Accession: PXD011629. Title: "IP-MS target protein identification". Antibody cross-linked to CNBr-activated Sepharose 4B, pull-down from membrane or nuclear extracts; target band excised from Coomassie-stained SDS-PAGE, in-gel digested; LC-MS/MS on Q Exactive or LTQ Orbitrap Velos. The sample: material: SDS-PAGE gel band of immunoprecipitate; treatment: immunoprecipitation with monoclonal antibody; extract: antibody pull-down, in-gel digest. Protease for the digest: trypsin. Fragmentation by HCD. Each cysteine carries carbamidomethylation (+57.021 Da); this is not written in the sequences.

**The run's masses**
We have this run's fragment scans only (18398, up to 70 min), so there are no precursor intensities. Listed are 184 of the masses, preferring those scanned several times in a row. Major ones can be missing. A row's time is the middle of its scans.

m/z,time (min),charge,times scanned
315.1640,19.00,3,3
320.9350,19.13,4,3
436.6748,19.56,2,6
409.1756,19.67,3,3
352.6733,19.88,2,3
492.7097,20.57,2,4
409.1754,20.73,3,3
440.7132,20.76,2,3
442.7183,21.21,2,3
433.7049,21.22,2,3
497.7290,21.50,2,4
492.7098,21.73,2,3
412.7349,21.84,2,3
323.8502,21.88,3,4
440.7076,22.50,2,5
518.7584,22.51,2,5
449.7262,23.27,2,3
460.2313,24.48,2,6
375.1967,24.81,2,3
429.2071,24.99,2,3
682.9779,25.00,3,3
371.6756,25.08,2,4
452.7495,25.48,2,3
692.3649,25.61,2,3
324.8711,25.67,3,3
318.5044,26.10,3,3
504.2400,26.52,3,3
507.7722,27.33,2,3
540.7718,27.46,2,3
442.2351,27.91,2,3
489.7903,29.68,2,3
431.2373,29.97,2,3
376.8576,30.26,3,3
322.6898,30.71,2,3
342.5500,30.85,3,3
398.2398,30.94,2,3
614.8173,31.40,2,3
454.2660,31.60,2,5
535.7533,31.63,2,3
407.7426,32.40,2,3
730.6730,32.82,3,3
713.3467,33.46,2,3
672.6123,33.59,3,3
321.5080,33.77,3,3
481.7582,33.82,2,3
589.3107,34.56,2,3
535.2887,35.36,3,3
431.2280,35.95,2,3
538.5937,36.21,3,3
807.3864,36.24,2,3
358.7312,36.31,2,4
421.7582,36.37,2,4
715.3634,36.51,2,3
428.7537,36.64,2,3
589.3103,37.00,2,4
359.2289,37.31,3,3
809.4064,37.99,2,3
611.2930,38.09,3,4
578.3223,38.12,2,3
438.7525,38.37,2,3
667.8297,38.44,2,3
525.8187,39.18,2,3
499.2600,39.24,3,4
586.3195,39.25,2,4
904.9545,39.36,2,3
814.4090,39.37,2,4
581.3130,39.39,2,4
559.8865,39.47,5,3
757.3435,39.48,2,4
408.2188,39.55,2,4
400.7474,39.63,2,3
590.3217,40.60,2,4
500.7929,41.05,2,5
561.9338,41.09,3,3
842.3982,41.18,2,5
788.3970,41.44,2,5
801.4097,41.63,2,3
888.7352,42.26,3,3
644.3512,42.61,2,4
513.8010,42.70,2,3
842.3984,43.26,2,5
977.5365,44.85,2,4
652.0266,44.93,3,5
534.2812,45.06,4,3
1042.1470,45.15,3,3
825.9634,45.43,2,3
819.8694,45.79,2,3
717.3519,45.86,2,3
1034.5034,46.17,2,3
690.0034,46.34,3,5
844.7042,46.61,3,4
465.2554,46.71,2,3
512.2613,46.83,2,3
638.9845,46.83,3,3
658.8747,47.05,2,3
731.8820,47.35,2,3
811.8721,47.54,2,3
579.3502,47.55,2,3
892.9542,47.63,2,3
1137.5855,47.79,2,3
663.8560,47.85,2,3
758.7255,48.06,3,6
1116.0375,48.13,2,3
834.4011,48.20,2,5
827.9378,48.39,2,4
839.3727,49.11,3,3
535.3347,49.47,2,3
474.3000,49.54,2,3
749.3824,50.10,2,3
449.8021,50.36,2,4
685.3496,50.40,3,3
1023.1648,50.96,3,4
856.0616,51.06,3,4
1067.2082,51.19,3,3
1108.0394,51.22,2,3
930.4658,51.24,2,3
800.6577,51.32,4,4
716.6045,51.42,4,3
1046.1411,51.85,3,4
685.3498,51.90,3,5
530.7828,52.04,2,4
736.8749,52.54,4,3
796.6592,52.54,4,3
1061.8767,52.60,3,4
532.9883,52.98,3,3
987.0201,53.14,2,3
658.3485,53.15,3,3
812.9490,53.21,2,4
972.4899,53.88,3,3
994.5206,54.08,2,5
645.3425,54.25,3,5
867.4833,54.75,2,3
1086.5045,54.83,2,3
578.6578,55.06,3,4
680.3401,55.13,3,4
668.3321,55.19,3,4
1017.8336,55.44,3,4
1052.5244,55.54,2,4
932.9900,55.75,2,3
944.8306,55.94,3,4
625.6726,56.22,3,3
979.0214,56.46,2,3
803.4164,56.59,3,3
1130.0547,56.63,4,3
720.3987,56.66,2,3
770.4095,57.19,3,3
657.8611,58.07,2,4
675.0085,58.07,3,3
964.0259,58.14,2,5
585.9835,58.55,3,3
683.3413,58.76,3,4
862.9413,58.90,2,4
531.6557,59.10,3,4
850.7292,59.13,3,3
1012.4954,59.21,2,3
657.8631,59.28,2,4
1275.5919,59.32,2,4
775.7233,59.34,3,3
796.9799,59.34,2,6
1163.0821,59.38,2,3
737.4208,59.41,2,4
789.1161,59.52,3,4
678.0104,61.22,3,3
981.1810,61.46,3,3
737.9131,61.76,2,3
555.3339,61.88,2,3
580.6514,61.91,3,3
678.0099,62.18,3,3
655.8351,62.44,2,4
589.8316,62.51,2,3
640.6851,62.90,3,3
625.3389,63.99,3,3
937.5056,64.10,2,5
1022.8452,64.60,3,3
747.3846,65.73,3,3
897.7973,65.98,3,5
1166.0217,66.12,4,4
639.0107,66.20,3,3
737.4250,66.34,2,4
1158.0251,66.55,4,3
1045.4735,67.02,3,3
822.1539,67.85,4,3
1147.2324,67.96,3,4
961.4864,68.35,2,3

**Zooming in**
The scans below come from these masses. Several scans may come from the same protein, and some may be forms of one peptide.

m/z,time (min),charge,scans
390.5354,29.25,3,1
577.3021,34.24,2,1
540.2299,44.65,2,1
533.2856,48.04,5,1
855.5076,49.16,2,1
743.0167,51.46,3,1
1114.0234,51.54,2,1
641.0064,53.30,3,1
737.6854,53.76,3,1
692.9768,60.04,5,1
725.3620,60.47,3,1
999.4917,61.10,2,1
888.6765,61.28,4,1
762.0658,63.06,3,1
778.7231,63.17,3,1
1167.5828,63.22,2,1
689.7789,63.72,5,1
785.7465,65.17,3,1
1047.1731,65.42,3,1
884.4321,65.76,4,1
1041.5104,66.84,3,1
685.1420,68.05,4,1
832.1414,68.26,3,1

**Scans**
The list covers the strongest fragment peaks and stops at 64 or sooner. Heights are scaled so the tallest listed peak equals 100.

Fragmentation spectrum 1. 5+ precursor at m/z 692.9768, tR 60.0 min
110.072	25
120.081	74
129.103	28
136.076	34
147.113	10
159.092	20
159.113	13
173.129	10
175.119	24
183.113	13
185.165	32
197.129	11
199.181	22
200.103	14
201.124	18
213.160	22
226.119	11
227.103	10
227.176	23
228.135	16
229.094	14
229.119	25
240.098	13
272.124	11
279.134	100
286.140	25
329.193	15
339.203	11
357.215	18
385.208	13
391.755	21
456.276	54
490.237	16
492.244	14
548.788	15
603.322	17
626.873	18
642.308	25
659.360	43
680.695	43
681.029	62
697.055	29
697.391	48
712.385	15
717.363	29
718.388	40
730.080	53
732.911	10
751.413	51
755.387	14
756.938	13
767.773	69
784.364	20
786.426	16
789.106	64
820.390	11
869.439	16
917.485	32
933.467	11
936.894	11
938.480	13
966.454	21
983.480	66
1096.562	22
Ions assigned: y1 +R (175.119), y3 +PG (329.193), y7^2+ (391.755), y8^2+ +E (456.276), y11^2+ +LID (626.873), y13^2+ +PD (732.911), y18^3+ (680.695), y19^3+ +I (718.388), y20^3+ +V (751.413), y21^3+ +L (789.106), b2 +ID (229.119), b3 +G (286.140), b4 +V (385.208), b6 +EQ (642.308), b7 +L (755.387), b8 +N (869.439), b9 +N (983.480), b10 +I (1096.562), b9-17 (966.454), a2 (201.124), a4 (357.215), internal DGV (272.124), y18^3+ iso1 (681.029)
Proposed peptide: IDGVEQLNNILVIGM[+15.9949]TNRPDLIDEALLRPGR, 0.99
Source protein: Vesicle-fusing ATPase (NSF, P46459, Homo sapiens)

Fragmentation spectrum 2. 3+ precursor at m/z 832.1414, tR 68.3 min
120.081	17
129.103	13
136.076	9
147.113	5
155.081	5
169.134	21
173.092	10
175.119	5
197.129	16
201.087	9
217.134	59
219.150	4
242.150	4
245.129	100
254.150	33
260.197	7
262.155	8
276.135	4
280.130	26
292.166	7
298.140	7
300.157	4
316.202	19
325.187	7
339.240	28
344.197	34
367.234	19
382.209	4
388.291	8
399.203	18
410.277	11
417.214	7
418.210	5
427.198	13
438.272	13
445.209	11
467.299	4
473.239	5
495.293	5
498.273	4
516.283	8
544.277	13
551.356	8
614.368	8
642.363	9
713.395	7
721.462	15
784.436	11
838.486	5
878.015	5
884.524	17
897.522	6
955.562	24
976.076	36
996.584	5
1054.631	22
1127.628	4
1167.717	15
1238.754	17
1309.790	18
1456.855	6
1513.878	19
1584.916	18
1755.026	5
Ions assigned: y1 +K (147.113), y2 +L (260.197), y3 +K (388.291), y4 +Y (551.356), y6 +GL (721.462), y7 +Y (884.524), y8 +A (955.562), y9 +V (1054.631), y10 +I (1167.717), y11 +A (1238.754), y12 +A (1309.790), y13 +F (1456.855), y14 +G (1513.878), y15 +A (1584.916), y17 +GI (1755.026), y17^2+ (878.015), y19^2+ +PV (976.076), b2 +EA (201.087), b3 +P (298.140), b4 +F (445.209), b5 +V (544.277), y1-18 (129.103), b3-18 (280.130), b4-18 (427.198), a2 (173.092), a4 (417.214), a5 (516.283), internal VP-28 (169.134), internal VP (197.129), internal PF-28 (217.134), internal GIA (242.150), internal PF (245.129), internal PVG (254.150), internal AGF (276.135), internal YK (292.166), internal PFV (344.197), internal PVGI (367.234), internal PVGIA (438.272), internal PVGIAG (495.293), F immonium (120.081), Y immonium (136.076)
Proposed peptide: EAPFVPVGIAGFAAIVAYGLYKLK, 0.99
Source protein: HIG1 domain family member 1A, mitochondrial (HIGD1A, Q9Y241, Homo sapiens)

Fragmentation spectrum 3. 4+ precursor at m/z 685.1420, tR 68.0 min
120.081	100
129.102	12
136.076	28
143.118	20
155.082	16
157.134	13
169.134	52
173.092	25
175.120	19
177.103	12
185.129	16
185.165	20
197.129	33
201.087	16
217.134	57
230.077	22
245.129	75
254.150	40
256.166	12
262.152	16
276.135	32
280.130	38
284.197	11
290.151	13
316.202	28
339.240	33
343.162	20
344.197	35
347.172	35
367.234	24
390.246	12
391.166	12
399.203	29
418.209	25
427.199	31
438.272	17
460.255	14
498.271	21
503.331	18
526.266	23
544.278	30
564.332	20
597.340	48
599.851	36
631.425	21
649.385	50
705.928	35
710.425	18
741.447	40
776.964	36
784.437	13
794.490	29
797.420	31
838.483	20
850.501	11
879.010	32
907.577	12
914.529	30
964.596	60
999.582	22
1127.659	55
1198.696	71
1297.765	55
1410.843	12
Relative to scan 2, the neutral mass is about 243.14 Da heavier. Shared peaks include that scan's b2 and b5. Moved by the same mass: scan 2's y1 to 390.246 (y3 here), y2 to 503.331 (y4 here), y3 to 631.425 (y5 here), y4 to 794.490 (y6 here), y6 to 964.596 (y8 here).
Ions assigned: y1 +R (175.120), y2 +S (262.152), y3 +K (390.246), y4 +L (503.331), y5 +K (631.425), y6 +Y (794.490), y7 +L (907.577), y8 +G (964.596), y9 +Y (1127.659), y9^2+ (564.332), y10 +A (1198.696), y10^2+ (599.851), y11 +V (1297.765), y11^2+ (649.385), y12 +I (1410.843), y12^2+ (705.928), y13^2+ +A (741.447), y14^2+ +A (776.964), y15^2+ +F (850.501), y16^2+ +G (879.010), y17^2+ +A (914.529), y19^2+ +GI (999.582), b2 +EA (201.087), b5 +PFV (544.278), b8 +PVG (797.420), b3-18 (280.130), b4-18 (427.199), b5-18 (526.266), a2 (173.092), internal IA-28 (157.134), internal VP-28 (169.134), internal IA (185.129), internal VP (197.129), internal PF-28 (217.134), internal PF (245.129), internal PVG (254.150), internal AAI (256.166), internal AGF (276.135), internal AIV (284.197), internal FAA (290.151), internal PFV (344.197), internal AGFA (347.172), internal PVGI (367.234), internal PVGIA (438.272), internal PFVPVG (597.340), F immonium (120.081), Y immonium (136.076)
Proposed peptide: EAPFVPVGIAGFAAIVAYGLYKLKSR, 0.99
Source protein: HIG1 domain family member 1A, mitochondrial (HIGD1A, Q9Y241, Homo sapiens)

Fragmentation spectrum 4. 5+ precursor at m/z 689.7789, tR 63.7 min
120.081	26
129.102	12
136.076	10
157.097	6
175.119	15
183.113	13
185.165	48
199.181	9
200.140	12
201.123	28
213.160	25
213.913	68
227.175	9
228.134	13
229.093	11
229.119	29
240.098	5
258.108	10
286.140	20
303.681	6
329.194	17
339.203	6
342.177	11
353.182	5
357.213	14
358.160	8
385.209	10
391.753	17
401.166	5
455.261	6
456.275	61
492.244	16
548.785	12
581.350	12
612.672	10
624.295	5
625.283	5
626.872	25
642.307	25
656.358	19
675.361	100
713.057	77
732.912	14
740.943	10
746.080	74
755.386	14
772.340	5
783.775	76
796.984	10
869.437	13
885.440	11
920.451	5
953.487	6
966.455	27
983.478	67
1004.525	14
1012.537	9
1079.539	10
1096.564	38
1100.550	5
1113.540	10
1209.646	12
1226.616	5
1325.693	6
Against scan 1, the neutral mass is about 15.99 Da lighter. Shared peaks include that scan's b9, b10, y1, y3, y7^2+, y8^2+, y11^2+ and y13^2+. Moved by the same mass, divided by the ion's charge: that scan's y18^3+ to 675.361, y19^3+ to 713.057, y20^3+ to 746.080, y21^3+ to 783.775.
Ions assigned: y1 +R (175.119), y3 +PG (329.194), y7^2+ (391.753), y8^2+ +E (456.275), y11^2+ +LID (626.872), y13^2+ +PD (732.912), y16^3+ +TNR (612.672), y17^3+ +M (656.358), y18^2+ +G (1012.537), y18^3+ (675.361), y19^3+ +I (713.057), y20^3+ +V (746.080), y21^3+ +L (783.775), b2 +ID (229.119), b3 +G (286.140), b4 +V (385.209), b6 +EQ (642.307), b8 +LN (869.437), b9 +N (983.478), b10 +I (1096.564), b11 +L (1209.646), y5-17 (581.350), b6-18 (624.295), b6-17 (625.283), b9-17 (966.455), b10-17 (1079.539), a2 (201.123), a4 (357.213), internal GV-28 (129.102), internal GV (157.097), internal LV-28 (185.165), internal IL-28 (199.181), internal LN-28 (200.140), internal LV (213.160), internal IL (227.175), internal LN (228.134), internal NN (229.093), internal EQ-18 (240.098), internal EQ (258.108), internal LNN (342.177), internal IDE (358.160), internal DGVE (401.166), internal LNNI (455.261)
Proposed peptide: IDGVEQLNNILVIGMTNRPDLIDEALLRPGR, 0.99
Source protein: Vesicle-fusing ATPase (NSF, P46459, Homo sapiens)

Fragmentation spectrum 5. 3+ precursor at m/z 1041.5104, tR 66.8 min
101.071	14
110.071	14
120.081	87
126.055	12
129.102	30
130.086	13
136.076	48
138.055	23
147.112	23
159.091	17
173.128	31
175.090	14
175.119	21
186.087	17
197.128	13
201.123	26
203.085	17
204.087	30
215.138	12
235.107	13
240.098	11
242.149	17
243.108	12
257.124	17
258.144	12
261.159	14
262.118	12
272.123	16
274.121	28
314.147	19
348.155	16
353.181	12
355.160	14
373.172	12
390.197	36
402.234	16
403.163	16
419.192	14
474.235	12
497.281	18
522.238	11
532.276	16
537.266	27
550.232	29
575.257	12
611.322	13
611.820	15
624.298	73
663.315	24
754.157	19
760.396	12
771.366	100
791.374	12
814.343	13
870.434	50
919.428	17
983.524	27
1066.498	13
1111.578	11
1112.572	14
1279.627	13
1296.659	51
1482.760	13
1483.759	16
Ions assigned: y1 +K (147.112), y3 +NE (390.197), y4 +F (537.266), y5 +S (624.298), y6 +F (771.366), y7 +V (870.434), y8 +L (983.524), y9 +Q (1111.578), y11 +GQ (1296.659), y13 +SV (1482.760), b2 +MA (203.085), b3 +A (274.121), b4 +E (403.163), b5 +F (550.232), b6 +I (663.315), b7 +Q (791.374), b8 +Q (919.428), b9 +F (1066.498), y1-18 (129.102), y1-17 (130.086), y2-18 (258.144), y3-17 (373.172), y10-18^2+ (611.322), y11-17 (1279.627), a2 (175.090), a5 (522.238), internal GQ (186.087), internal FS (235.107), internal IQ (242.149), internal NQ (243.108), internal QQ (257.124), internal FI (261.159), internal FN (262.118), internal AAE (272.123), internal NQA (314.147), internal AEF (348.155), internal AAEF (419.192), Q immonium (101.071), F immonium (120.081), y10-18^2+ iso1 (611.820), y9 iso1 (1112.572), y13 iso1 (1483.759)
Proposed peptide: MAAEFIQQFNNQAFSVGQQLVFSFNEK, 0.99
Source protein: Vesicle-fusing ATPase (NSF, P46459, Homo sapiens)

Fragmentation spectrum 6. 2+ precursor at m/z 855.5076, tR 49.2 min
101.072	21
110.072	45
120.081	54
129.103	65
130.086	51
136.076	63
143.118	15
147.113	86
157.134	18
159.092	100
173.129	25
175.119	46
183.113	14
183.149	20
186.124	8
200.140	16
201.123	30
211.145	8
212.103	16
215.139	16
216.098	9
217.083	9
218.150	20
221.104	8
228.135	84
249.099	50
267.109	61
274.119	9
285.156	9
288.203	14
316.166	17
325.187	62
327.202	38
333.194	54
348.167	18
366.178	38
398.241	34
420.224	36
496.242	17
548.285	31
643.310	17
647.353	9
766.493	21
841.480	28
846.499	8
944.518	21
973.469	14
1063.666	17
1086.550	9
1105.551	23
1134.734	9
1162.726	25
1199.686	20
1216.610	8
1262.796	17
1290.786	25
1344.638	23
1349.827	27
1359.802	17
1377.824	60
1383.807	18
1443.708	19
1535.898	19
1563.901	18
Ions assigned: y1 +K (147.113), y2 +W (333.194), y3 +S (420.224), y5 +GA (548.285), y6 +V (647.353), y9 +PSI (944.518), y11 +VR (1199.686), y13 +AI (1383.807), b2 +LN (228.135), b3 +V (327.202), b4 +A (398.241), b7 +IVR (766.493), b10 +PSI (1063.666), b11 +V (1162.726), b13 +GA (1290.786), b14 +S (1377.824), b15 +W (1563.901), y1-18 (129.103), y1-17 (130.086), y2-17 (316.166), b14-18 (1359.802), a2 (200.140), a11 (1134.734), a13 (1262.796), a14 (1349.827), a15 (1535.898), precursor-18^2+ (846.499), internal SI-28 (173.129), internal SI-18 (183.113), internal SI (201.123), internal GAS (216.098), internal SW (274.119), internal NVA (285.156), W immonium (159.092)
Proposed peptide: LNVAIVRPSIVGASWK, 0.99
Source protein: Fatty acyl-CoA reductase 1 (FAR1, Q8WVX9, Homo sapiens)

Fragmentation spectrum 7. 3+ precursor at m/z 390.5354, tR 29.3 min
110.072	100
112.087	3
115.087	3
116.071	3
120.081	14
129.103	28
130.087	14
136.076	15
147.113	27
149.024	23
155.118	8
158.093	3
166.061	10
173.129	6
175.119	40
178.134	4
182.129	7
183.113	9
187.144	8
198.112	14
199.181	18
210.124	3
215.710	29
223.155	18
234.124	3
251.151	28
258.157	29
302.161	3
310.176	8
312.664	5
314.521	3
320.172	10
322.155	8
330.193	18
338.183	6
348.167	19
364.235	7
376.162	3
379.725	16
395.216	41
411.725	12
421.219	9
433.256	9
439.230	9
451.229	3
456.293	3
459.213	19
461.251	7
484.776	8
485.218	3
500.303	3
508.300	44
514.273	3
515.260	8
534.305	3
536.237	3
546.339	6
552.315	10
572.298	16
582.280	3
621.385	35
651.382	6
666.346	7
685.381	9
Ions assigned: y1 +R (175.119), y2 +M[+15.9949] (322.155), y3 +H (459.213), y4 +I (572.298), y5 +L (685.381), y6^2+ +H (411.725), b4 (485.218), y1-17 (158.093), y2-64 (258.157), y3-64 (395.216), y4-64 (508.300), y5-64 (621.385), y6-64^2+ (379.725), b4-64 (421.219), b5-64 (534.305), internal SIH-18 (320.172), internal SIH (338.183), internal IHL (364.235), H immonium (110.072), R-17 immonium (112.087)
Proposed peptide: M[+15.9949]SIHLIHM[+15.9949]R, 0.99
Source protein: HIG1 domain family member 1A, mitochondrial (HIGD1A, Q9Y241, Homo sapiens) (or a close relative)

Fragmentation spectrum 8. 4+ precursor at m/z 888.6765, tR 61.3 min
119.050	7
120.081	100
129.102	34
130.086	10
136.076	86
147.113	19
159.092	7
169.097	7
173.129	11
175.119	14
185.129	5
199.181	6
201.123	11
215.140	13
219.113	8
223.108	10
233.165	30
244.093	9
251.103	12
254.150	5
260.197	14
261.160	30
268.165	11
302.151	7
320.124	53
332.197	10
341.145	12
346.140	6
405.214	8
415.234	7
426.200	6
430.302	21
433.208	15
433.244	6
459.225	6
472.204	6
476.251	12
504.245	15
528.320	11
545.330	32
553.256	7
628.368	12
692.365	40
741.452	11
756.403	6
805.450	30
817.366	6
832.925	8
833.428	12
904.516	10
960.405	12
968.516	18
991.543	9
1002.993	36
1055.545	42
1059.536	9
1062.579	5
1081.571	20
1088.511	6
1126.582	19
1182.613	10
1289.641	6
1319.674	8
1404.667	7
Ions assigned: y1 +K (147.113), y2 +I (260.197), y4 +GI (430.302), y5 +N[+0.9840] (545.330), y6 +M[+15.9949] (692.365), y7 +I (805.450), y8 +Y (968.516), y9 +S (1055.545), y10 +A (1126.582), y11 +Y (1289.641), y12 +D (1404.667), b3 +GDF (320.124), b4 +L (433.208), b5 +A (504.245), y1-18 (129.102), y1-17 (130.086), y6-64 (628.368), y7-64 (741.452), y8-64 (904.516), y8-17^2+ (476.251), y9-64 (991.543), y10-64 (1062.579), a4 (405.214), internal PA (169.097), internal SL-28 (173.129), internal LA (185.129), internal SL (201.123), internal AF (219.113), internal SY-28 (223.108), internal FL-28 (233.165), internal EN (244.093), internal SY (251.103), internal FL (261.160), internal FLA (332.197), internal LEND (472.204), F immonium (120.081), Y immonium (136.076)
Proposed peptide: GDFLASLENDIKPAFGTNQEDYASYIM[+15.9949]N[+0.9840]GIIK, 0.90
Source protein: Vesicle-fusing ATPase (NSF, P46459, Homo sapiens)

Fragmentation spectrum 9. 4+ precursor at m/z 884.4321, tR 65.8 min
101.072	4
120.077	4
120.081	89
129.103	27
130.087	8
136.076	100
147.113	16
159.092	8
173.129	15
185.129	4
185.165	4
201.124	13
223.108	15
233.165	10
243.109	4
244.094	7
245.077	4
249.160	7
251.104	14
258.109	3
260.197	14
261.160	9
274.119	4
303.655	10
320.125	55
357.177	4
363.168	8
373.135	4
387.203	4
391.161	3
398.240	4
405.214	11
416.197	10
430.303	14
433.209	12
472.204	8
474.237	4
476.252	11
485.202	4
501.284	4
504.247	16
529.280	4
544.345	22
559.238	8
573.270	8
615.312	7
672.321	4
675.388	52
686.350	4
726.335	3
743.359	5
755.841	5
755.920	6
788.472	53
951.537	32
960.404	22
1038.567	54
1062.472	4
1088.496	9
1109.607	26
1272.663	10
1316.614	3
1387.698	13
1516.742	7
Against scan 8, the neutral mass is about 16.98 Da lighter. Recurring here: that scan's b3, b4, b5, y1, y2 and y4. Shifted by that mass: scan 8's y6 to 675.388, y7 to 788.472, y8 to 951.537, y9 to 1038.567, y10 to 1109.607.
Ions assigned: y1 +K (147.113), y2 +I (260.197), y4 +GI (430.303), y5 +N (544.345), y6 +M (675.388), y7 +I (788.472), y8 +Y (951.537), y9 +S (1038.567), y10 +A (1109.607), y11 +Y (1272.663), y12 +D (1387.698), y13 +E (1516.742), b3 +GDF (320.125), b4 +L (433.209), b5 +A (504.247), b10 (1062.472), y1-18 (129.103), y1-17 (130.087), b6-18 (573.270), b7-18 (686.350), a4 (405.214), a5 (476.252), internal SL-28 (173.129), internal LA (185.129), internal SL (201.124), internal SY-28 (223.108), internal FL-28 (233.165), internal NQ (243.109), internal EN (244.094), internal ED (245.077), internal SY (251.104), internal QE (258.109), internal FL (261.160), internal LEN (357.177), internal QED (373.135), internal NGII (398.240), internal IMNG (416.197), internal LEND (472.204), internal PAFGT (474.237), internal YASY (485.202), Q immonium (101.072), F immonium (120.081), Y immonium (136.076)
Proposed peptide: GDFLASLENDIKPAFGTNQEDYASYIMNGIIK, 0.99
Source protein: Vesicle-fusing ATPase (NSF, P46459, Homo sapiens)

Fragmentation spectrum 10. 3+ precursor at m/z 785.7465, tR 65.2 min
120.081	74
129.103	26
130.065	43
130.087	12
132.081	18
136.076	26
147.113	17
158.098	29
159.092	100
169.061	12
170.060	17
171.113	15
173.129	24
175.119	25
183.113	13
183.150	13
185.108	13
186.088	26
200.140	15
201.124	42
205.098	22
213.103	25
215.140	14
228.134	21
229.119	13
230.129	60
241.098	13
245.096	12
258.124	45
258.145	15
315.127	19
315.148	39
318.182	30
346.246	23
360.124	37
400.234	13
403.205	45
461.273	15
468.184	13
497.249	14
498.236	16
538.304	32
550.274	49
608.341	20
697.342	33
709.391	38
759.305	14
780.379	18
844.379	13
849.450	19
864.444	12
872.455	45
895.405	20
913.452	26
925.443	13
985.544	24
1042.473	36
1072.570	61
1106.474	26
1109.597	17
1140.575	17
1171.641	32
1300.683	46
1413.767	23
Ions assigned: y1 +K (147.113), y3 +KA (346.246), y4 +D (461.273), y5 +F (608.341), y6 +T (709.391), y7 +Y (872.455), y8 +L (985.544), y9 +S (1072.570), y10 +V (1171.641), y11 +E (1300.683), y12 +I (1413.767), y15^2+ +GQE (864.444), b2 +WA (258.124), b3 +G (315.148), y1-18 (129.103), y1-17 (130.087), y2-18 (200.140), y2-17 (201.124), b5-18 (497.249), b9-17 (925.443), a2 (230.129), internal GL (171.113), internal GQ (186.088), internal EV (229.119), internal GLS (258.145), F immonium (120.081), Y immonium (136.076), W immonium (159.092)
Proposed peptide: WAGLSIGQEIEVSLYTFDKAK, 0.99
Source protein: Vesicle-fusing ATPase (NSF, P46459, Homo sapiens)

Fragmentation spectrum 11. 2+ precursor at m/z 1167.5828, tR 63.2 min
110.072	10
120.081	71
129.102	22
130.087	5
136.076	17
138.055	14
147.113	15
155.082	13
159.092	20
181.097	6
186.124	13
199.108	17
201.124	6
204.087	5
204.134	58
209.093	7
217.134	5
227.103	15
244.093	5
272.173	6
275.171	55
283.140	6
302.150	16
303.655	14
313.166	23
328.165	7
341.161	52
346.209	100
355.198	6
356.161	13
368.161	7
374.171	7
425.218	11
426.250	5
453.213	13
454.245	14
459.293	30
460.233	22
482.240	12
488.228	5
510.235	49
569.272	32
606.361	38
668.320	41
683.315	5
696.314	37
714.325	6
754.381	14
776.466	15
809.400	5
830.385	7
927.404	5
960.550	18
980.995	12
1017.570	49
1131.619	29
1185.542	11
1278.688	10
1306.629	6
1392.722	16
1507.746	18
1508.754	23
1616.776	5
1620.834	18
Ions assigned: y1 +K (147.113), y2 +G (204.134), y3 +A (275.171), y4 +A (346.209), y5 +I (459.293), y6 +F (606.361), y8 +GL (776.466), y10 +PS (960.550), y11 +G (1017.570), y12 +N (1131.619), y13 +F (1278.688), y14 +N (1392.722), y15 +D (1507.746), y15^2+ (754.381), y16 +I (1620.834), y19^2+ +PGW (980.995), b2 +EP (227.103), b3 +F (374.171), b6 +PGW (714.325), y1-18 (129.102), y1-17 (130.087), y2-18 (186.124), b2-18 (209.093), b3-18 (356.161), b4-18 (453.213), b5-18 (510.235), b6-18 (696.314), b7-18 (809.400), b10-18 (1185.542), a2 (199.108), internal PG (155.082), internal FPG (302.150), internal PGW (341.161), internal PSGL (355.198), internal PGWI (454.245), internal FPGW (488.228), internal PGWID (569.272), internal PGWIDN (683.315), F immonium (120.081), W immonium (159.092), y15 iso1 (1508.754)
Proposed peptide: EPFPGWIDNFNGPSGLFIAAGK, 0.98
Source protein: Fatty acyl-CoA reductase 1 (FAR1, Q8WVX9, Homo sapiens)

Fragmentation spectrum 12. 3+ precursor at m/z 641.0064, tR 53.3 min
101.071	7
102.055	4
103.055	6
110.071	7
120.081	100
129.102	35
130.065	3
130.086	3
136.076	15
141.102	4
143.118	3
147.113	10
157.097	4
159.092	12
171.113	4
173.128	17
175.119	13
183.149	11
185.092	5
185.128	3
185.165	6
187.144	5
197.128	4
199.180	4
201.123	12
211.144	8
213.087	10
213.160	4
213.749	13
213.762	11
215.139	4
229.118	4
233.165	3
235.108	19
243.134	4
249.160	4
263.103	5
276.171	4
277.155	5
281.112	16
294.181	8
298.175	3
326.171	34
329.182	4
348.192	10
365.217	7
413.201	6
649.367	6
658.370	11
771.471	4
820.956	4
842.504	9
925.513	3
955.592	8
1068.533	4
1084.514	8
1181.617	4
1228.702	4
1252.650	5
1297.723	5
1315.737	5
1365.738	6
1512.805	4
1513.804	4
Ions assigned: y2 +FD (281.112), b2 +KF (276.171), b11 (1228.702), b12 +S (1315.737), b12^2+ (658.370), b15^2+ +PLD (820.956), y2-18 (263.103), b12-18 (1297.723), b12-18^2+ (649.367), internal SPL (298.175), internal PLD (326.171), internal SPLD (413.201), E immonium (102.055), F immonium (120.081)
Proposed peptide: KFLALLREEGASPLDFD, 0.90
Source protein: Vesicle-fusing ATPase (NSF, P46459, Homo sapiens)

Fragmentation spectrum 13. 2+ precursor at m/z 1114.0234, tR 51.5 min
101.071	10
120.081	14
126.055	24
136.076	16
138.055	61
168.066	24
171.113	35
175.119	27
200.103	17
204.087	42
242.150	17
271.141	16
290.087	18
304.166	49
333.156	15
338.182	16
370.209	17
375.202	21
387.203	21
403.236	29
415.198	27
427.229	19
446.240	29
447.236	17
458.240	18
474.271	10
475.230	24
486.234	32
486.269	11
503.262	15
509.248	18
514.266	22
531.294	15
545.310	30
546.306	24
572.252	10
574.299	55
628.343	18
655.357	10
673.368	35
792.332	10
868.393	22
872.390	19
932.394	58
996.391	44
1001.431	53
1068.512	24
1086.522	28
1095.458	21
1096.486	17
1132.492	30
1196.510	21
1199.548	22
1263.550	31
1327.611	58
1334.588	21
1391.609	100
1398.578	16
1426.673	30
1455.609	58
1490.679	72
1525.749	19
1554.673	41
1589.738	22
Ions assigned: y1 +R (175.119), y2 +Y (338.182), y4 +SM[+15.9949] (572.252), y6 +GY (792.332), y8 +GM[+15.9949] (996.391), y9 +V (1095.458), y10 +T (1196.510), y12 +AM (1398.578), y13 +G (1455.609), y14 +V (1554.673), b2 +VA (171.113), b3 +A (242.150), b4 +Q (370.209), b5 +G (427.229), b6 +F (574.299), b7 +V (673.368), y8-64 (932.394), y11-64 (1263.550), y12-64 (1334.588), y13-64 (1391.609), y14-64 (1490.679), y15-64 (1589.738), b7-18 (655.357), a6 (546.306), internal AAQ (271.141), internal GFV (304.166), internal QGF (333.156), internal GFVV (403.236), Q immonium (101.071), F immonium (120.081), Y immonium (136.076)
Proposed peptide: VAAQGFVVGAMTVGM[+15.9949]GYSM[+15.9949]YR, 0.99
Source protein: HIG1 domain family member 1A, mitochondrial (HIGD1A, Q9Y241, Homo sapiens)

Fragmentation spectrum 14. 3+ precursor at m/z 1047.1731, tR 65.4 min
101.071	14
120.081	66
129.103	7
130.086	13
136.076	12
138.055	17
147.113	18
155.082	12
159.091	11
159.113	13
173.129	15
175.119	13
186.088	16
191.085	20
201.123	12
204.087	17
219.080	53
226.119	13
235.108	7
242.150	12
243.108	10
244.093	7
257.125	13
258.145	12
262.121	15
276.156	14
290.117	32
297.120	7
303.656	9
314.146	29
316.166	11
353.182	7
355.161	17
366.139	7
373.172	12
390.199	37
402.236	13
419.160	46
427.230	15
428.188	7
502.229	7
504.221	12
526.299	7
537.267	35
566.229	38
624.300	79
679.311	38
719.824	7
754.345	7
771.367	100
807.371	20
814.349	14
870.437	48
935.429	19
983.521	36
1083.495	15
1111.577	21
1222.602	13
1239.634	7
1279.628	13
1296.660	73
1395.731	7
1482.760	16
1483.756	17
Ions assigned: y1 +K (147.113), y2 +E (276.156), y3 +N (390.199), y4 +F (537.267), y5 +S (624.300), y6 +F (771.367), y7 +V (870.437), y8 +L (983.521), y9 +Q (1111.577), y10 +Q (1239.634), y11 +G (1296.660), y12 +V (1395.731), y13 +S (1482.760), b2 +M[+15.9949]A (219.080), b3 +A (290.117), b4 +E (419.160), b5 +F (566.229), b6 +I (679.311), b7 +Q (807.371), b8 +Q (935.429), y1-18 (129.103), y1-17 (130.086), y2-18 (258.145), y3-17 (373.172), y6-17 (754.345), y10-17 (1222.602), y11-17 (1279.628), b2-64 (155.082), b3-64 (226.119), b4-64 (355.161), b5-64 (502.229), a2 (191.085), a3 (262.121), internal GQ (186.088), internal FS (235.108), internal IQ (242.150), internal NQ (243.108), internal NE (244.093), internal QQ (257.125), internal NQA (314.146), internal GQQL (427.230), internal NNQA (428.188), internal QFNN (504.221), Q immonium (101.071), F immonium (120.081), y13 iso1 (1483.756)
Proposed peptide: M[+15.9949]AAEFIQQFNNQAFSVGQQLVFSFNEK isolated at M+1, 0.99
Source protein: Vesicle-fusing ATPase (NSF, P46459, Homo sapiens)

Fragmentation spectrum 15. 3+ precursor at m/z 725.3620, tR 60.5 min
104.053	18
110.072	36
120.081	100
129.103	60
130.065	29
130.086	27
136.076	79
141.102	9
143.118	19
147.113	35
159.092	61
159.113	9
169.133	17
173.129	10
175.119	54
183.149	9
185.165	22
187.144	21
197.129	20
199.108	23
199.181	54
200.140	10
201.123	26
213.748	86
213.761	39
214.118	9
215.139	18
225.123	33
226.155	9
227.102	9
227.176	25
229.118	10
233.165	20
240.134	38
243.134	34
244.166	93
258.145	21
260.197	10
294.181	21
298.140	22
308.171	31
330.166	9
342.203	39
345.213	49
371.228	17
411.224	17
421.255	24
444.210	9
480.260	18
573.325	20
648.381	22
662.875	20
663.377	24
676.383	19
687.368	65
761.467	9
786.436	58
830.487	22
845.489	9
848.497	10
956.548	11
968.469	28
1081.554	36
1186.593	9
Ions assigned: y1 +K (147.113), y2 +P (244.166), y3 +T (345.213), y5 +DI (573.325), y6 +N (687.368), y7 +V (786.436), y9 +GL (956.548), y11 +DD (1186.593), b2 +LI (227.176), b3 +D (342.203), y1-18 (129.103), y1-17 (130.086), y2-18 (226.155), b4-18 (411.224), a2 (199.181), internal SLE (330.166), internal NDIT (444.210), M immonium (104.053), W immonium (159.092)
Proposed peptide: LIDSLEWMDDGLVNDITPK, 0.99
Source protein: Fatty acyl-CoA reductase 1 (FAR1, Q8WVX9, Homo sapiens)
Looks chimeric with: VAHILNISPPLNLNPVWFK, 3+, precursor 724.75. Ions: y2 (294.181), b3 (308.171), b4 (421.255), y3 (480.260), b6 (648.381), y5 (676.383), b7 (761.467), b8 (848.497)

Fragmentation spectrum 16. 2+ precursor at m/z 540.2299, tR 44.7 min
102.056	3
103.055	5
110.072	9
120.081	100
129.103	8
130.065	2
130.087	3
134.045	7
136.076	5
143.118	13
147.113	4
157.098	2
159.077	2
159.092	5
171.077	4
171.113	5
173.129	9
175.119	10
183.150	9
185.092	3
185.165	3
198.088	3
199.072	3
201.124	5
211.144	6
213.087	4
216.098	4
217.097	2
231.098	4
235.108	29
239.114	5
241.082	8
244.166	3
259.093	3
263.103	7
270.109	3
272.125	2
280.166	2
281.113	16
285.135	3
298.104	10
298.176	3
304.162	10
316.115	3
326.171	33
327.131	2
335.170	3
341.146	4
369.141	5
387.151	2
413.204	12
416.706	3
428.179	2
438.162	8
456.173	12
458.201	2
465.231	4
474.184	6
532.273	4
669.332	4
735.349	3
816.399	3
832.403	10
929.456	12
Against scan 12, this peptide measures about 841.55 Da lighter. Recurring here: that scan's y2. Shifted by that mass: that scan's b11 to 387.151 (b4 here), b12 to 474.184 (b5 here).
Ions assigned: y1 +D (134.045), y2 +F (281.113), b2 +EE (259.093), b3 +G (316.115), b4 +A (387.151), b5 +S (474.184), y2-18 (263.103), b2-18 (241.082), b3-18 (298.104), b4-18 (369.141), b5-18 (456.173), a1 (102.056), a2 (231.098), internal GAS-18 (198.088), internal GAS (216.098), internal SPL-18 (280.166), internal SPL (298.176), internal PLD (326.171), internal SPLD (413.204), F immonium (120.081)
Proposed peptide: EEGASPLDFD, 0.99
Source protein: Vesicle-fusing ATPase (NSF, P46459, Homo sapiens)

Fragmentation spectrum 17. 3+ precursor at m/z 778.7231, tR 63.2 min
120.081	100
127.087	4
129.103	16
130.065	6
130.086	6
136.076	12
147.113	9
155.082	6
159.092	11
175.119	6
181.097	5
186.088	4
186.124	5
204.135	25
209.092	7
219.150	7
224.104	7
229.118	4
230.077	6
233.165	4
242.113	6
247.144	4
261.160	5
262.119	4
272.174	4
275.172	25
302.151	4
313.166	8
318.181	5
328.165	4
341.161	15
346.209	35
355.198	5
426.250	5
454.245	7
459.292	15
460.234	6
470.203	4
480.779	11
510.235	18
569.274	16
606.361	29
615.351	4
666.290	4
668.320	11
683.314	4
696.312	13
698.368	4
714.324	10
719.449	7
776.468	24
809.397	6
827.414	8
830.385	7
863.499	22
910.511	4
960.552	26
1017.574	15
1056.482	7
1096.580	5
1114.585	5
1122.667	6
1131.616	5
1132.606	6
The same neutral mass as scan 11, in a different charge state and at about the same time. The peaks in common include that scan's y3, y4, y5, y6, y8, y10, y11 and y12.
Ions assigned: y1 +K (147.113), y2 +G (204.135), y3 +A (275.172), y4 +A (346.209), y5 +I (459.292), y6 +F (606.361), y7 +L (719.449), y8 +G (776.468), y9 +S (863.499), y10 +P (960.552), y10^2+ (480.779), y11 +G (1017.574), y12 +N (1131.616), b6 (714.324), b7 +I (827.414), b9 +DN (1056.482), y1-18 (129.103), y1-17 (130.086), y2-18 (186.124), y12-17 (1114.585), b2-18 (209.092), b5-18 (510.235), b6-18 (696.312), b7-18 (809.397), internal PG-28 (127.087), internal PG (155.082), internal GPS-18 (224.104), internal ID (229.118), internal DN (230.077), internal LF-28 (233.165), internal GPS (242.113), internal LF (261.160), internal NF (262.119), internal FPG (302.151), internal GLF (318.181), internal PGW (341.161), internal PSGL (355.198), internal PGWI (454.245), internal PGWID (569.274), internal PSGLFI (615.351), internal PGWIDN (683.314), internal PFPGWI (698.368), F immonium (120.081), W immonium (159.092)
Proposed peptide: EPFPGWIDNFNGPSGLFIAAGK, 0.98
Source protein: Fatty acyl-CoA reductase 1 (FAR1, Q8WVX9, Homo sapiens)

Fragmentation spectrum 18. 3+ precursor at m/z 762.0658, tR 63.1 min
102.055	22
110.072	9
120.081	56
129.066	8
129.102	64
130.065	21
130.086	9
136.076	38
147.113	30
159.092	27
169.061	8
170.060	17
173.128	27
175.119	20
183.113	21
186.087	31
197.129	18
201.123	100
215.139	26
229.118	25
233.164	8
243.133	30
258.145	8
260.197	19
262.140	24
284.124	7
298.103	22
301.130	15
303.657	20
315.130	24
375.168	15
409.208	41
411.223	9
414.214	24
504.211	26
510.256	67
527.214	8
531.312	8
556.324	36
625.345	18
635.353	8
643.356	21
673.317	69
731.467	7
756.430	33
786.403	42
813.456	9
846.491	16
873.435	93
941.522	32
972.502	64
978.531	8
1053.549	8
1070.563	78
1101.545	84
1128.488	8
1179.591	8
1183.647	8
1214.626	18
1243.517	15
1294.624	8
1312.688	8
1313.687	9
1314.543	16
Ions assigned: y1 +K (147.113), y2 +D (262.140), y3 +F (409.208), y4 +T (510.256), y5 +Y (673.317), y6 +L (786.403), y7 +S (873.435), y8 +V (972.502), y9 +E (1101.545), y10 +I (1214.626), b5 (556.324), b6 +S (643.356), b8 +IG (813.456), b9 +Q (941.522), b10 +E (1070.563), b11 +I (1183.647), b12 +E (1312.688), y1-18 (129.102), y1-17 (130.086), b6-18 (625.345), internal AG (129.066), internal LS-28 (173.128), internal LS-18 (183.113), internal GQ (186.087), internal LS (201.123), internal EI-28 (215.139), internal EV (229.118), internal EI (243.133), internal GLS (258.145), internal GQE (315.130), internal YTFD (527.214), E immonium (102.055), F immonium (120.081), Y immonium (136.076), W immonium (159.092), b12 iso1 (1313.687)
Proposed peptide: KWAGLSIGQEIEVSLYTFDK, 0.99
Source protein: Vesicle-fusing ATPase (NSF, P46459, Homo sapiens)

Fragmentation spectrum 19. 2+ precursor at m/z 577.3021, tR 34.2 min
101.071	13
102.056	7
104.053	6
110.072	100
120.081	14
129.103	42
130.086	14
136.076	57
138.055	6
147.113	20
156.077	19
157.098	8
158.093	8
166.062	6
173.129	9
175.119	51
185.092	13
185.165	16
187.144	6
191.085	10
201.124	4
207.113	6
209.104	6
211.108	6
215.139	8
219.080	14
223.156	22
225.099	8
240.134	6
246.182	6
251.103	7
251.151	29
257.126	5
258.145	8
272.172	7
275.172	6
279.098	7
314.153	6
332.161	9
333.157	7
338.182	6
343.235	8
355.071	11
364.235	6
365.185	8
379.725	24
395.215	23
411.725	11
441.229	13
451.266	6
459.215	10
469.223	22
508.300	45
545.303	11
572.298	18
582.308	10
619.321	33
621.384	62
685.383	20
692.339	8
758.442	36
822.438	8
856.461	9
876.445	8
Against scan 7, the neutral mass is about 15.99 Da lighter. Recurring here: that scan's y1, y3, y4, y5 and y6^2+. Moved by the same mass: that scan's b4 to 469.223.
Ions assigned: y1 +R (175.119), y3 +HM[+15.9949] (459.215), y4 +I (572.298), y5 +L (685.383), y6 +H (822.438), y6^2+ (411.725), b2 +MS (219.080), b3 +I (332.161), b4 +H (469.223), b5 +L (582.308), y1-17 (158.093), y3-64 (395.215), y4-64 (508.300), y5-64 (621.384), y6-64 (758.442), y6-64^2+ (379.725), b3-18 (314.153), a2 (191.085), a4 (441.229), precursor-64^2+ (545.303), internal SIH (338.182), internal IHL (364.235), internal SIHL (451.266), M immonium (104.053), H immonium (110.072)
Proposed peptide: MSIHLIHM[+15.9949]R, 0.99
Source protein: HIG1 domain family member 1A, mitochondrial (HIGD1A, Q9Y241, Homo sapiens) (or a close relative)

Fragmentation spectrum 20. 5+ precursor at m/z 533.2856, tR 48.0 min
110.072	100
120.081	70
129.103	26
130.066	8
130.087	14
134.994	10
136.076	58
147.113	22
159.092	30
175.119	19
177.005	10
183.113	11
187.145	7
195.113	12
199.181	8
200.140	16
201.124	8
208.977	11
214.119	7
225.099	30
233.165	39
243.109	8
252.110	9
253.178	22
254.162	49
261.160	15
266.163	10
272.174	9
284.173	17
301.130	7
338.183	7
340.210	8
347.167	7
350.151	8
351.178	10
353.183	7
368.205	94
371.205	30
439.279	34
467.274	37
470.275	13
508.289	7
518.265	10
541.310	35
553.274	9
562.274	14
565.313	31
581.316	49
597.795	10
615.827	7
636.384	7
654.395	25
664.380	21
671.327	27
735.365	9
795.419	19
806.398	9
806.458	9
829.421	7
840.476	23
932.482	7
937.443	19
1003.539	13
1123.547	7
Ions assigned: y1 +K (147.113), y2 +H (284.173), y3 +S (371.205), y4 +V (470.275), y5 +A (541.310), y6 +I (654.395), y7 +W (840.476), y8 +Y (1003.539), b2 +RP (254.162), b3 +N (368.205), b4 +V (467.274), b5 +N (581.316), y1-18 (129.103), y1-17 (130.087), y2-18 (266.163), y6-18 (636.384), b3-17 (351.178), a3 (340.210), a4 (439.279), internal NV (214.119), internal SH (225.099), internal NH (252.110), internal YH (301.130), internal YW (350.151), H immonium (110.072), Y immonium (136.076), W immonium (159.092)
Proposed peptide: RPNVNLTSNHLLYHYWIAVSHK, 0.99
Source protein: Fatty acyl-CoA reductase 1 (FAR1, Q8WVX9, Homo sapiens)

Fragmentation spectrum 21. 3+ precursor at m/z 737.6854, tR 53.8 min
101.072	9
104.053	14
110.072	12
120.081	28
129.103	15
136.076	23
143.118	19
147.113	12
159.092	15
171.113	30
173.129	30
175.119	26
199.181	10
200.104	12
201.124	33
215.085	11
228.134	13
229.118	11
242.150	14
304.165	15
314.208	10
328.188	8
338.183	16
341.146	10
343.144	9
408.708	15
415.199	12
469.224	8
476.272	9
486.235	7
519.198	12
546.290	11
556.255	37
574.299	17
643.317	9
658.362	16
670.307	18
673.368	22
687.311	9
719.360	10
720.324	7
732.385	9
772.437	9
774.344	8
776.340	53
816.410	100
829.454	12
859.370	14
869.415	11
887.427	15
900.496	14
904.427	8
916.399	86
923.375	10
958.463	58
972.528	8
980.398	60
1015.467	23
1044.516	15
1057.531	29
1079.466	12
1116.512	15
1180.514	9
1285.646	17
Against scan 13, this peptide measures about 16.00 Da lighter. Shared peaks include scan 13's b2, b3, b6, b7, y1 and y2. Moved by the same mass: that scan's y4 to 556.255, y6 to 776.340, y8 to 980.398, y9 to 1079.466, y10 to 1180.514.
Ions assigned: y1 +R (175.119), y2 +Y (338.183), y3 +M (469.224), y4 +S (556.255), y6 +GY (776.340), y7 +M[+15.9949] (923.375), y8 +G (980.398), y9 +V (1079.466), y10 +T (1180.514), b2 +VA (171.113), b3 +A (242.150), b6 +QGF (574.299), b7 +V (673.368), b8 +V (772.437), b9 +G (829.454), b10 +A (900.496), y8-64 (916.399), y9-64 (1015.467), y10-64 (1116.512), a2 (143.118), internal VGA (228.134), internal GFV (304.165), Q immonium (101.072), M immonium (104.053), F immonium (120.081), Y immonium (136.076)
Proposed peptide: VAAQGFVVGAMTVGM[+15.9949]GYSMYR, 0.99
Source protein: HIG1 domain family member 1A, mitochondrial (HIGD1A, Q9Y241, Homo sapiens)

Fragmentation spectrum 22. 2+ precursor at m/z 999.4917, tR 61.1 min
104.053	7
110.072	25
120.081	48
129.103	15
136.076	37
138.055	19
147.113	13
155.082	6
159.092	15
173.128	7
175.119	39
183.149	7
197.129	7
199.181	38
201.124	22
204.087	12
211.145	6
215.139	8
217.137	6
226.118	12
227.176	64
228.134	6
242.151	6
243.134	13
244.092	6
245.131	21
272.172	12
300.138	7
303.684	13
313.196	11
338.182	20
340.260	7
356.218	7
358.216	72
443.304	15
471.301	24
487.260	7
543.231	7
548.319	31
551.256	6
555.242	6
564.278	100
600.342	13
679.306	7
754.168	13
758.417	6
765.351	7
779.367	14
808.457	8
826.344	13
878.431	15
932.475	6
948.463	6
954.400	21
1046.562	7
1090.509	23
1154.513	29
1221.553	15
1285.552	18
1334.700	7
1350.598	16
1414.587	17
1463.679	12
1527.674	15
Ions assigned: y1 +R (175.119), y2 +Y (338.182), y4 +PE (564.278), y5 +D (679.306), y6 +M[+15.9949] (826.344), y7 +Q (954.400), y9 +SL (1154.513), y10 +M (1285.552), y11 +E (1414.587), y12 +I (1527.674), b2 +LL (227.176), b3 +M (358.216), b4 +L (471.301), y10-64 (1221.553), y11-64 (1350.598), y12-64 (1463.679), a2 (199.181), a4 (443.304), internal SL-28 (173.128), internal SL (201.124), internal IE-28 (215.139), internal LM-28 (217.137), internal LQ (242.151), internal IE (243.134), internal LM (245.131), internal LIE (356.218), internal MLIE (487.260), M immonium (104.053), Y immonium (136.076)
Proposed peptide: LLMLIEMSLQM[+15.9949]DPEYR, 0.99
Source protein: Vesicle-fusing ATPase (NSF, P46459, Homo sapiens)

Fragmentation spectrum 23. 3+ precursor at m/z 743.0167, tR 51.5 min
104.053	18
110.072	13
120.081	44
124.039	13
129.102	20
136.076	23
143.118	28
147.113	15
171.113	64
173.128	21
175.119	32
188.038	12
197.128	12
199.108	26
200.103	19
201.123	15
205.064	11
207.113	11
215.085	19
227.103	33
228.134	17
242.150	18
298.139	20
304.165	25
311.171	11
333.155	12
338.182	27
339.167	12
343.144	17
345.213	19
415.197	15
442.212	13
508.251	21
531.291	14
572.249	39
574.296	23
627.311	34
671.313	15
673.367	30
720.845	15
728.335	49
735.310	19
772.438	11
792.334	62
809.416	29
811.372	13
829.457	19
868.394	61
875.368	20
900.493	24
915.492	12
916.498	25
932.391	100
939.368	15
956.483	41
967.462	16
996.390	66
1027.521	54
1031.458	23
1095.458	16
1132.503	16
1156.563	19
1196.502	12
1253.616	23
The same neutral mass as scan 13, in a different charge state and at about the same time. Shared peaks include that scan's b7, y1, y2, y4, y6, y8, y9 and y10.
Ions assigned: y1 +R (175.119), y2 +Y (338.182), y4 +SM[+15.9949] (572.249), y5 +Y (735.310), y6 +G (792.334), y7 +M[+15.9949] (939.368), y8 +G (996.390), y9 +V (1095.458), y10 +T (1196.502), b2 +VA (171.113), b3 +A (242.150), b6 +QGF (574.296), b7 +V (673.367), b8 +V (772.438), b9 +G (829.457), b10 +A (900.493), y4-64 (508.251), y5-64 (671.313), y6-64 (728.335), y7-64 (875.368), y8-64 (932.391), y9-64 (1031.458), y10-64 (1132.503), a2 (143.118), internal VGA (228.134), internal GFV (304.165), internal QGF (333.155), M immonium (104.053), F immonium (120.081), Y immonium (136.076)
Proposed peptide: VAAQGFVVGAMTVGM[+15.9949]GYSM[+15.9949]YR, 0.99
Source protein: HIG1 domain family member 1A, mitochondrial (HIGD1A, Q9Y241, Homo sapiens)

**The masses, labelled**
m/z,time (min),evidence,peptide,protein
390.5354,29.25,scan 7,M[+15.9949]SIHLIHM[+15.9949]R,HIGD1A (or a close relative)
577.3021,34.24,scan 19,MSIHLIHM[+15.9949]R,HIGD1A (or a close relative)
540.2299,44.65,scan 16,EEGASPLDFD,NSF
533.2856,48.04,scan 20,RPNVNLTSNHLLYHYWIAVSHK,FAR1
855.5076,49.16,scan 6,LNVAIVRPSIVGASWK,FAR1
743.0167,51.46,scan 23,VAAQGFVVGAMTVGM[+15.9949]GYSM[+15.9949]YR,HIGD1A
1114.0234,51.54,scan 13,VAAQGFVVGAMTVGM[+15.9949]GYSM[+15.9949]YR,HIGD1A
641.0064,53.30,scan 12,KFLALLREEGASPLDFD,NSF
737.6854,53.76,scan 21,VAAQGFVVGAMTVGM[+15.9949]GYSMYR,HIGD1A
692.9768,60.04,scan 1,IDGVEQLNNILVIGM[+15.9949]TNRPDLIDEALLRPGR,NSF
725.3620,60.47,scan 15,LIDSLEWMDDGLVNDITPK,FAR1
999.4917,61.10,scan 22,LLMLIEMSLQM[+15.9949]DPEYR,NSF
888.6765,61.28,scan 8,GDFLASLENDIKPAFGTNQEDYASYIM[+15.9949]N[+0.9840]GIIK,NSF
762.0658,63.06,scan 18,KWAGLSIGQEIEVSLYTFDK,NSF
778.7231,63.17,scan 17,EPFPGWIDNFNGPSGLFIAAGK,FAR1
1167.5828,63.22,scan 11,EPFPGWIDNFNGPSGLFIAAGK,FAR1
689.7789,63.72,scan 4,IDGVEQLNNILVIGMTNRPDLIDEALLRPGR,NSF
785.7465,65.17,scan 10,WAGLSIGQEIEVSLYTFDKAK,NSF
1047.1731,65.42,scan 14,M[+15.9949]AAEFIQQFNNQAFSVGQQLVFSFNEK isolated at M+1,NSF
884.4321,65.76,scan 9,GDFLASLENDIKPAFGTNQEDYASYIMNGIIK,NSF
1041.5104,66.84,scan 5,MAAEFIQQFNNQAFSVGQQLVFSFNEK,NSF
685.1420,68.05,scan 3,EAPFVPVGIAGFAAIVAYGLYKLKSR,HIGD1A
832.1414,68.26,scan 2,EAPFVPVGIAGFAAIVAYGLYKLK,HIGD1A

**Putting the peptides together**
- Scans 1, 4, 5, 8, 9, 10, 12, 14, 16, 18 and 22: 8 peptides of Vesicle-fusing ATPase (NSF, P46459, Homo sapiens). These scans cover residues 68-89, 117-143, 358-388, 478-509, 710-725 and 728-744 of its 744 residues.
- Scans 2, 3, 7, 13, 19, 21 and 23: 4 peptides of HIG1 domain family member 1A, mitochondrial (HIGD1A, Q9Y241, Homo sapiens). These scans cover residues 26-51 and 56-85 of its 93 residues. 1 of the peptides could also come from a close relative.
- Scans 6, 11, 15, 17 and 20: 4 peptides of Fatty acyl-CoA reductase 1 (FAR1, Q8WVX9, Homo sapiens). These scans cover residues 177-195, 222-259 and 337-358 of its 515 residues.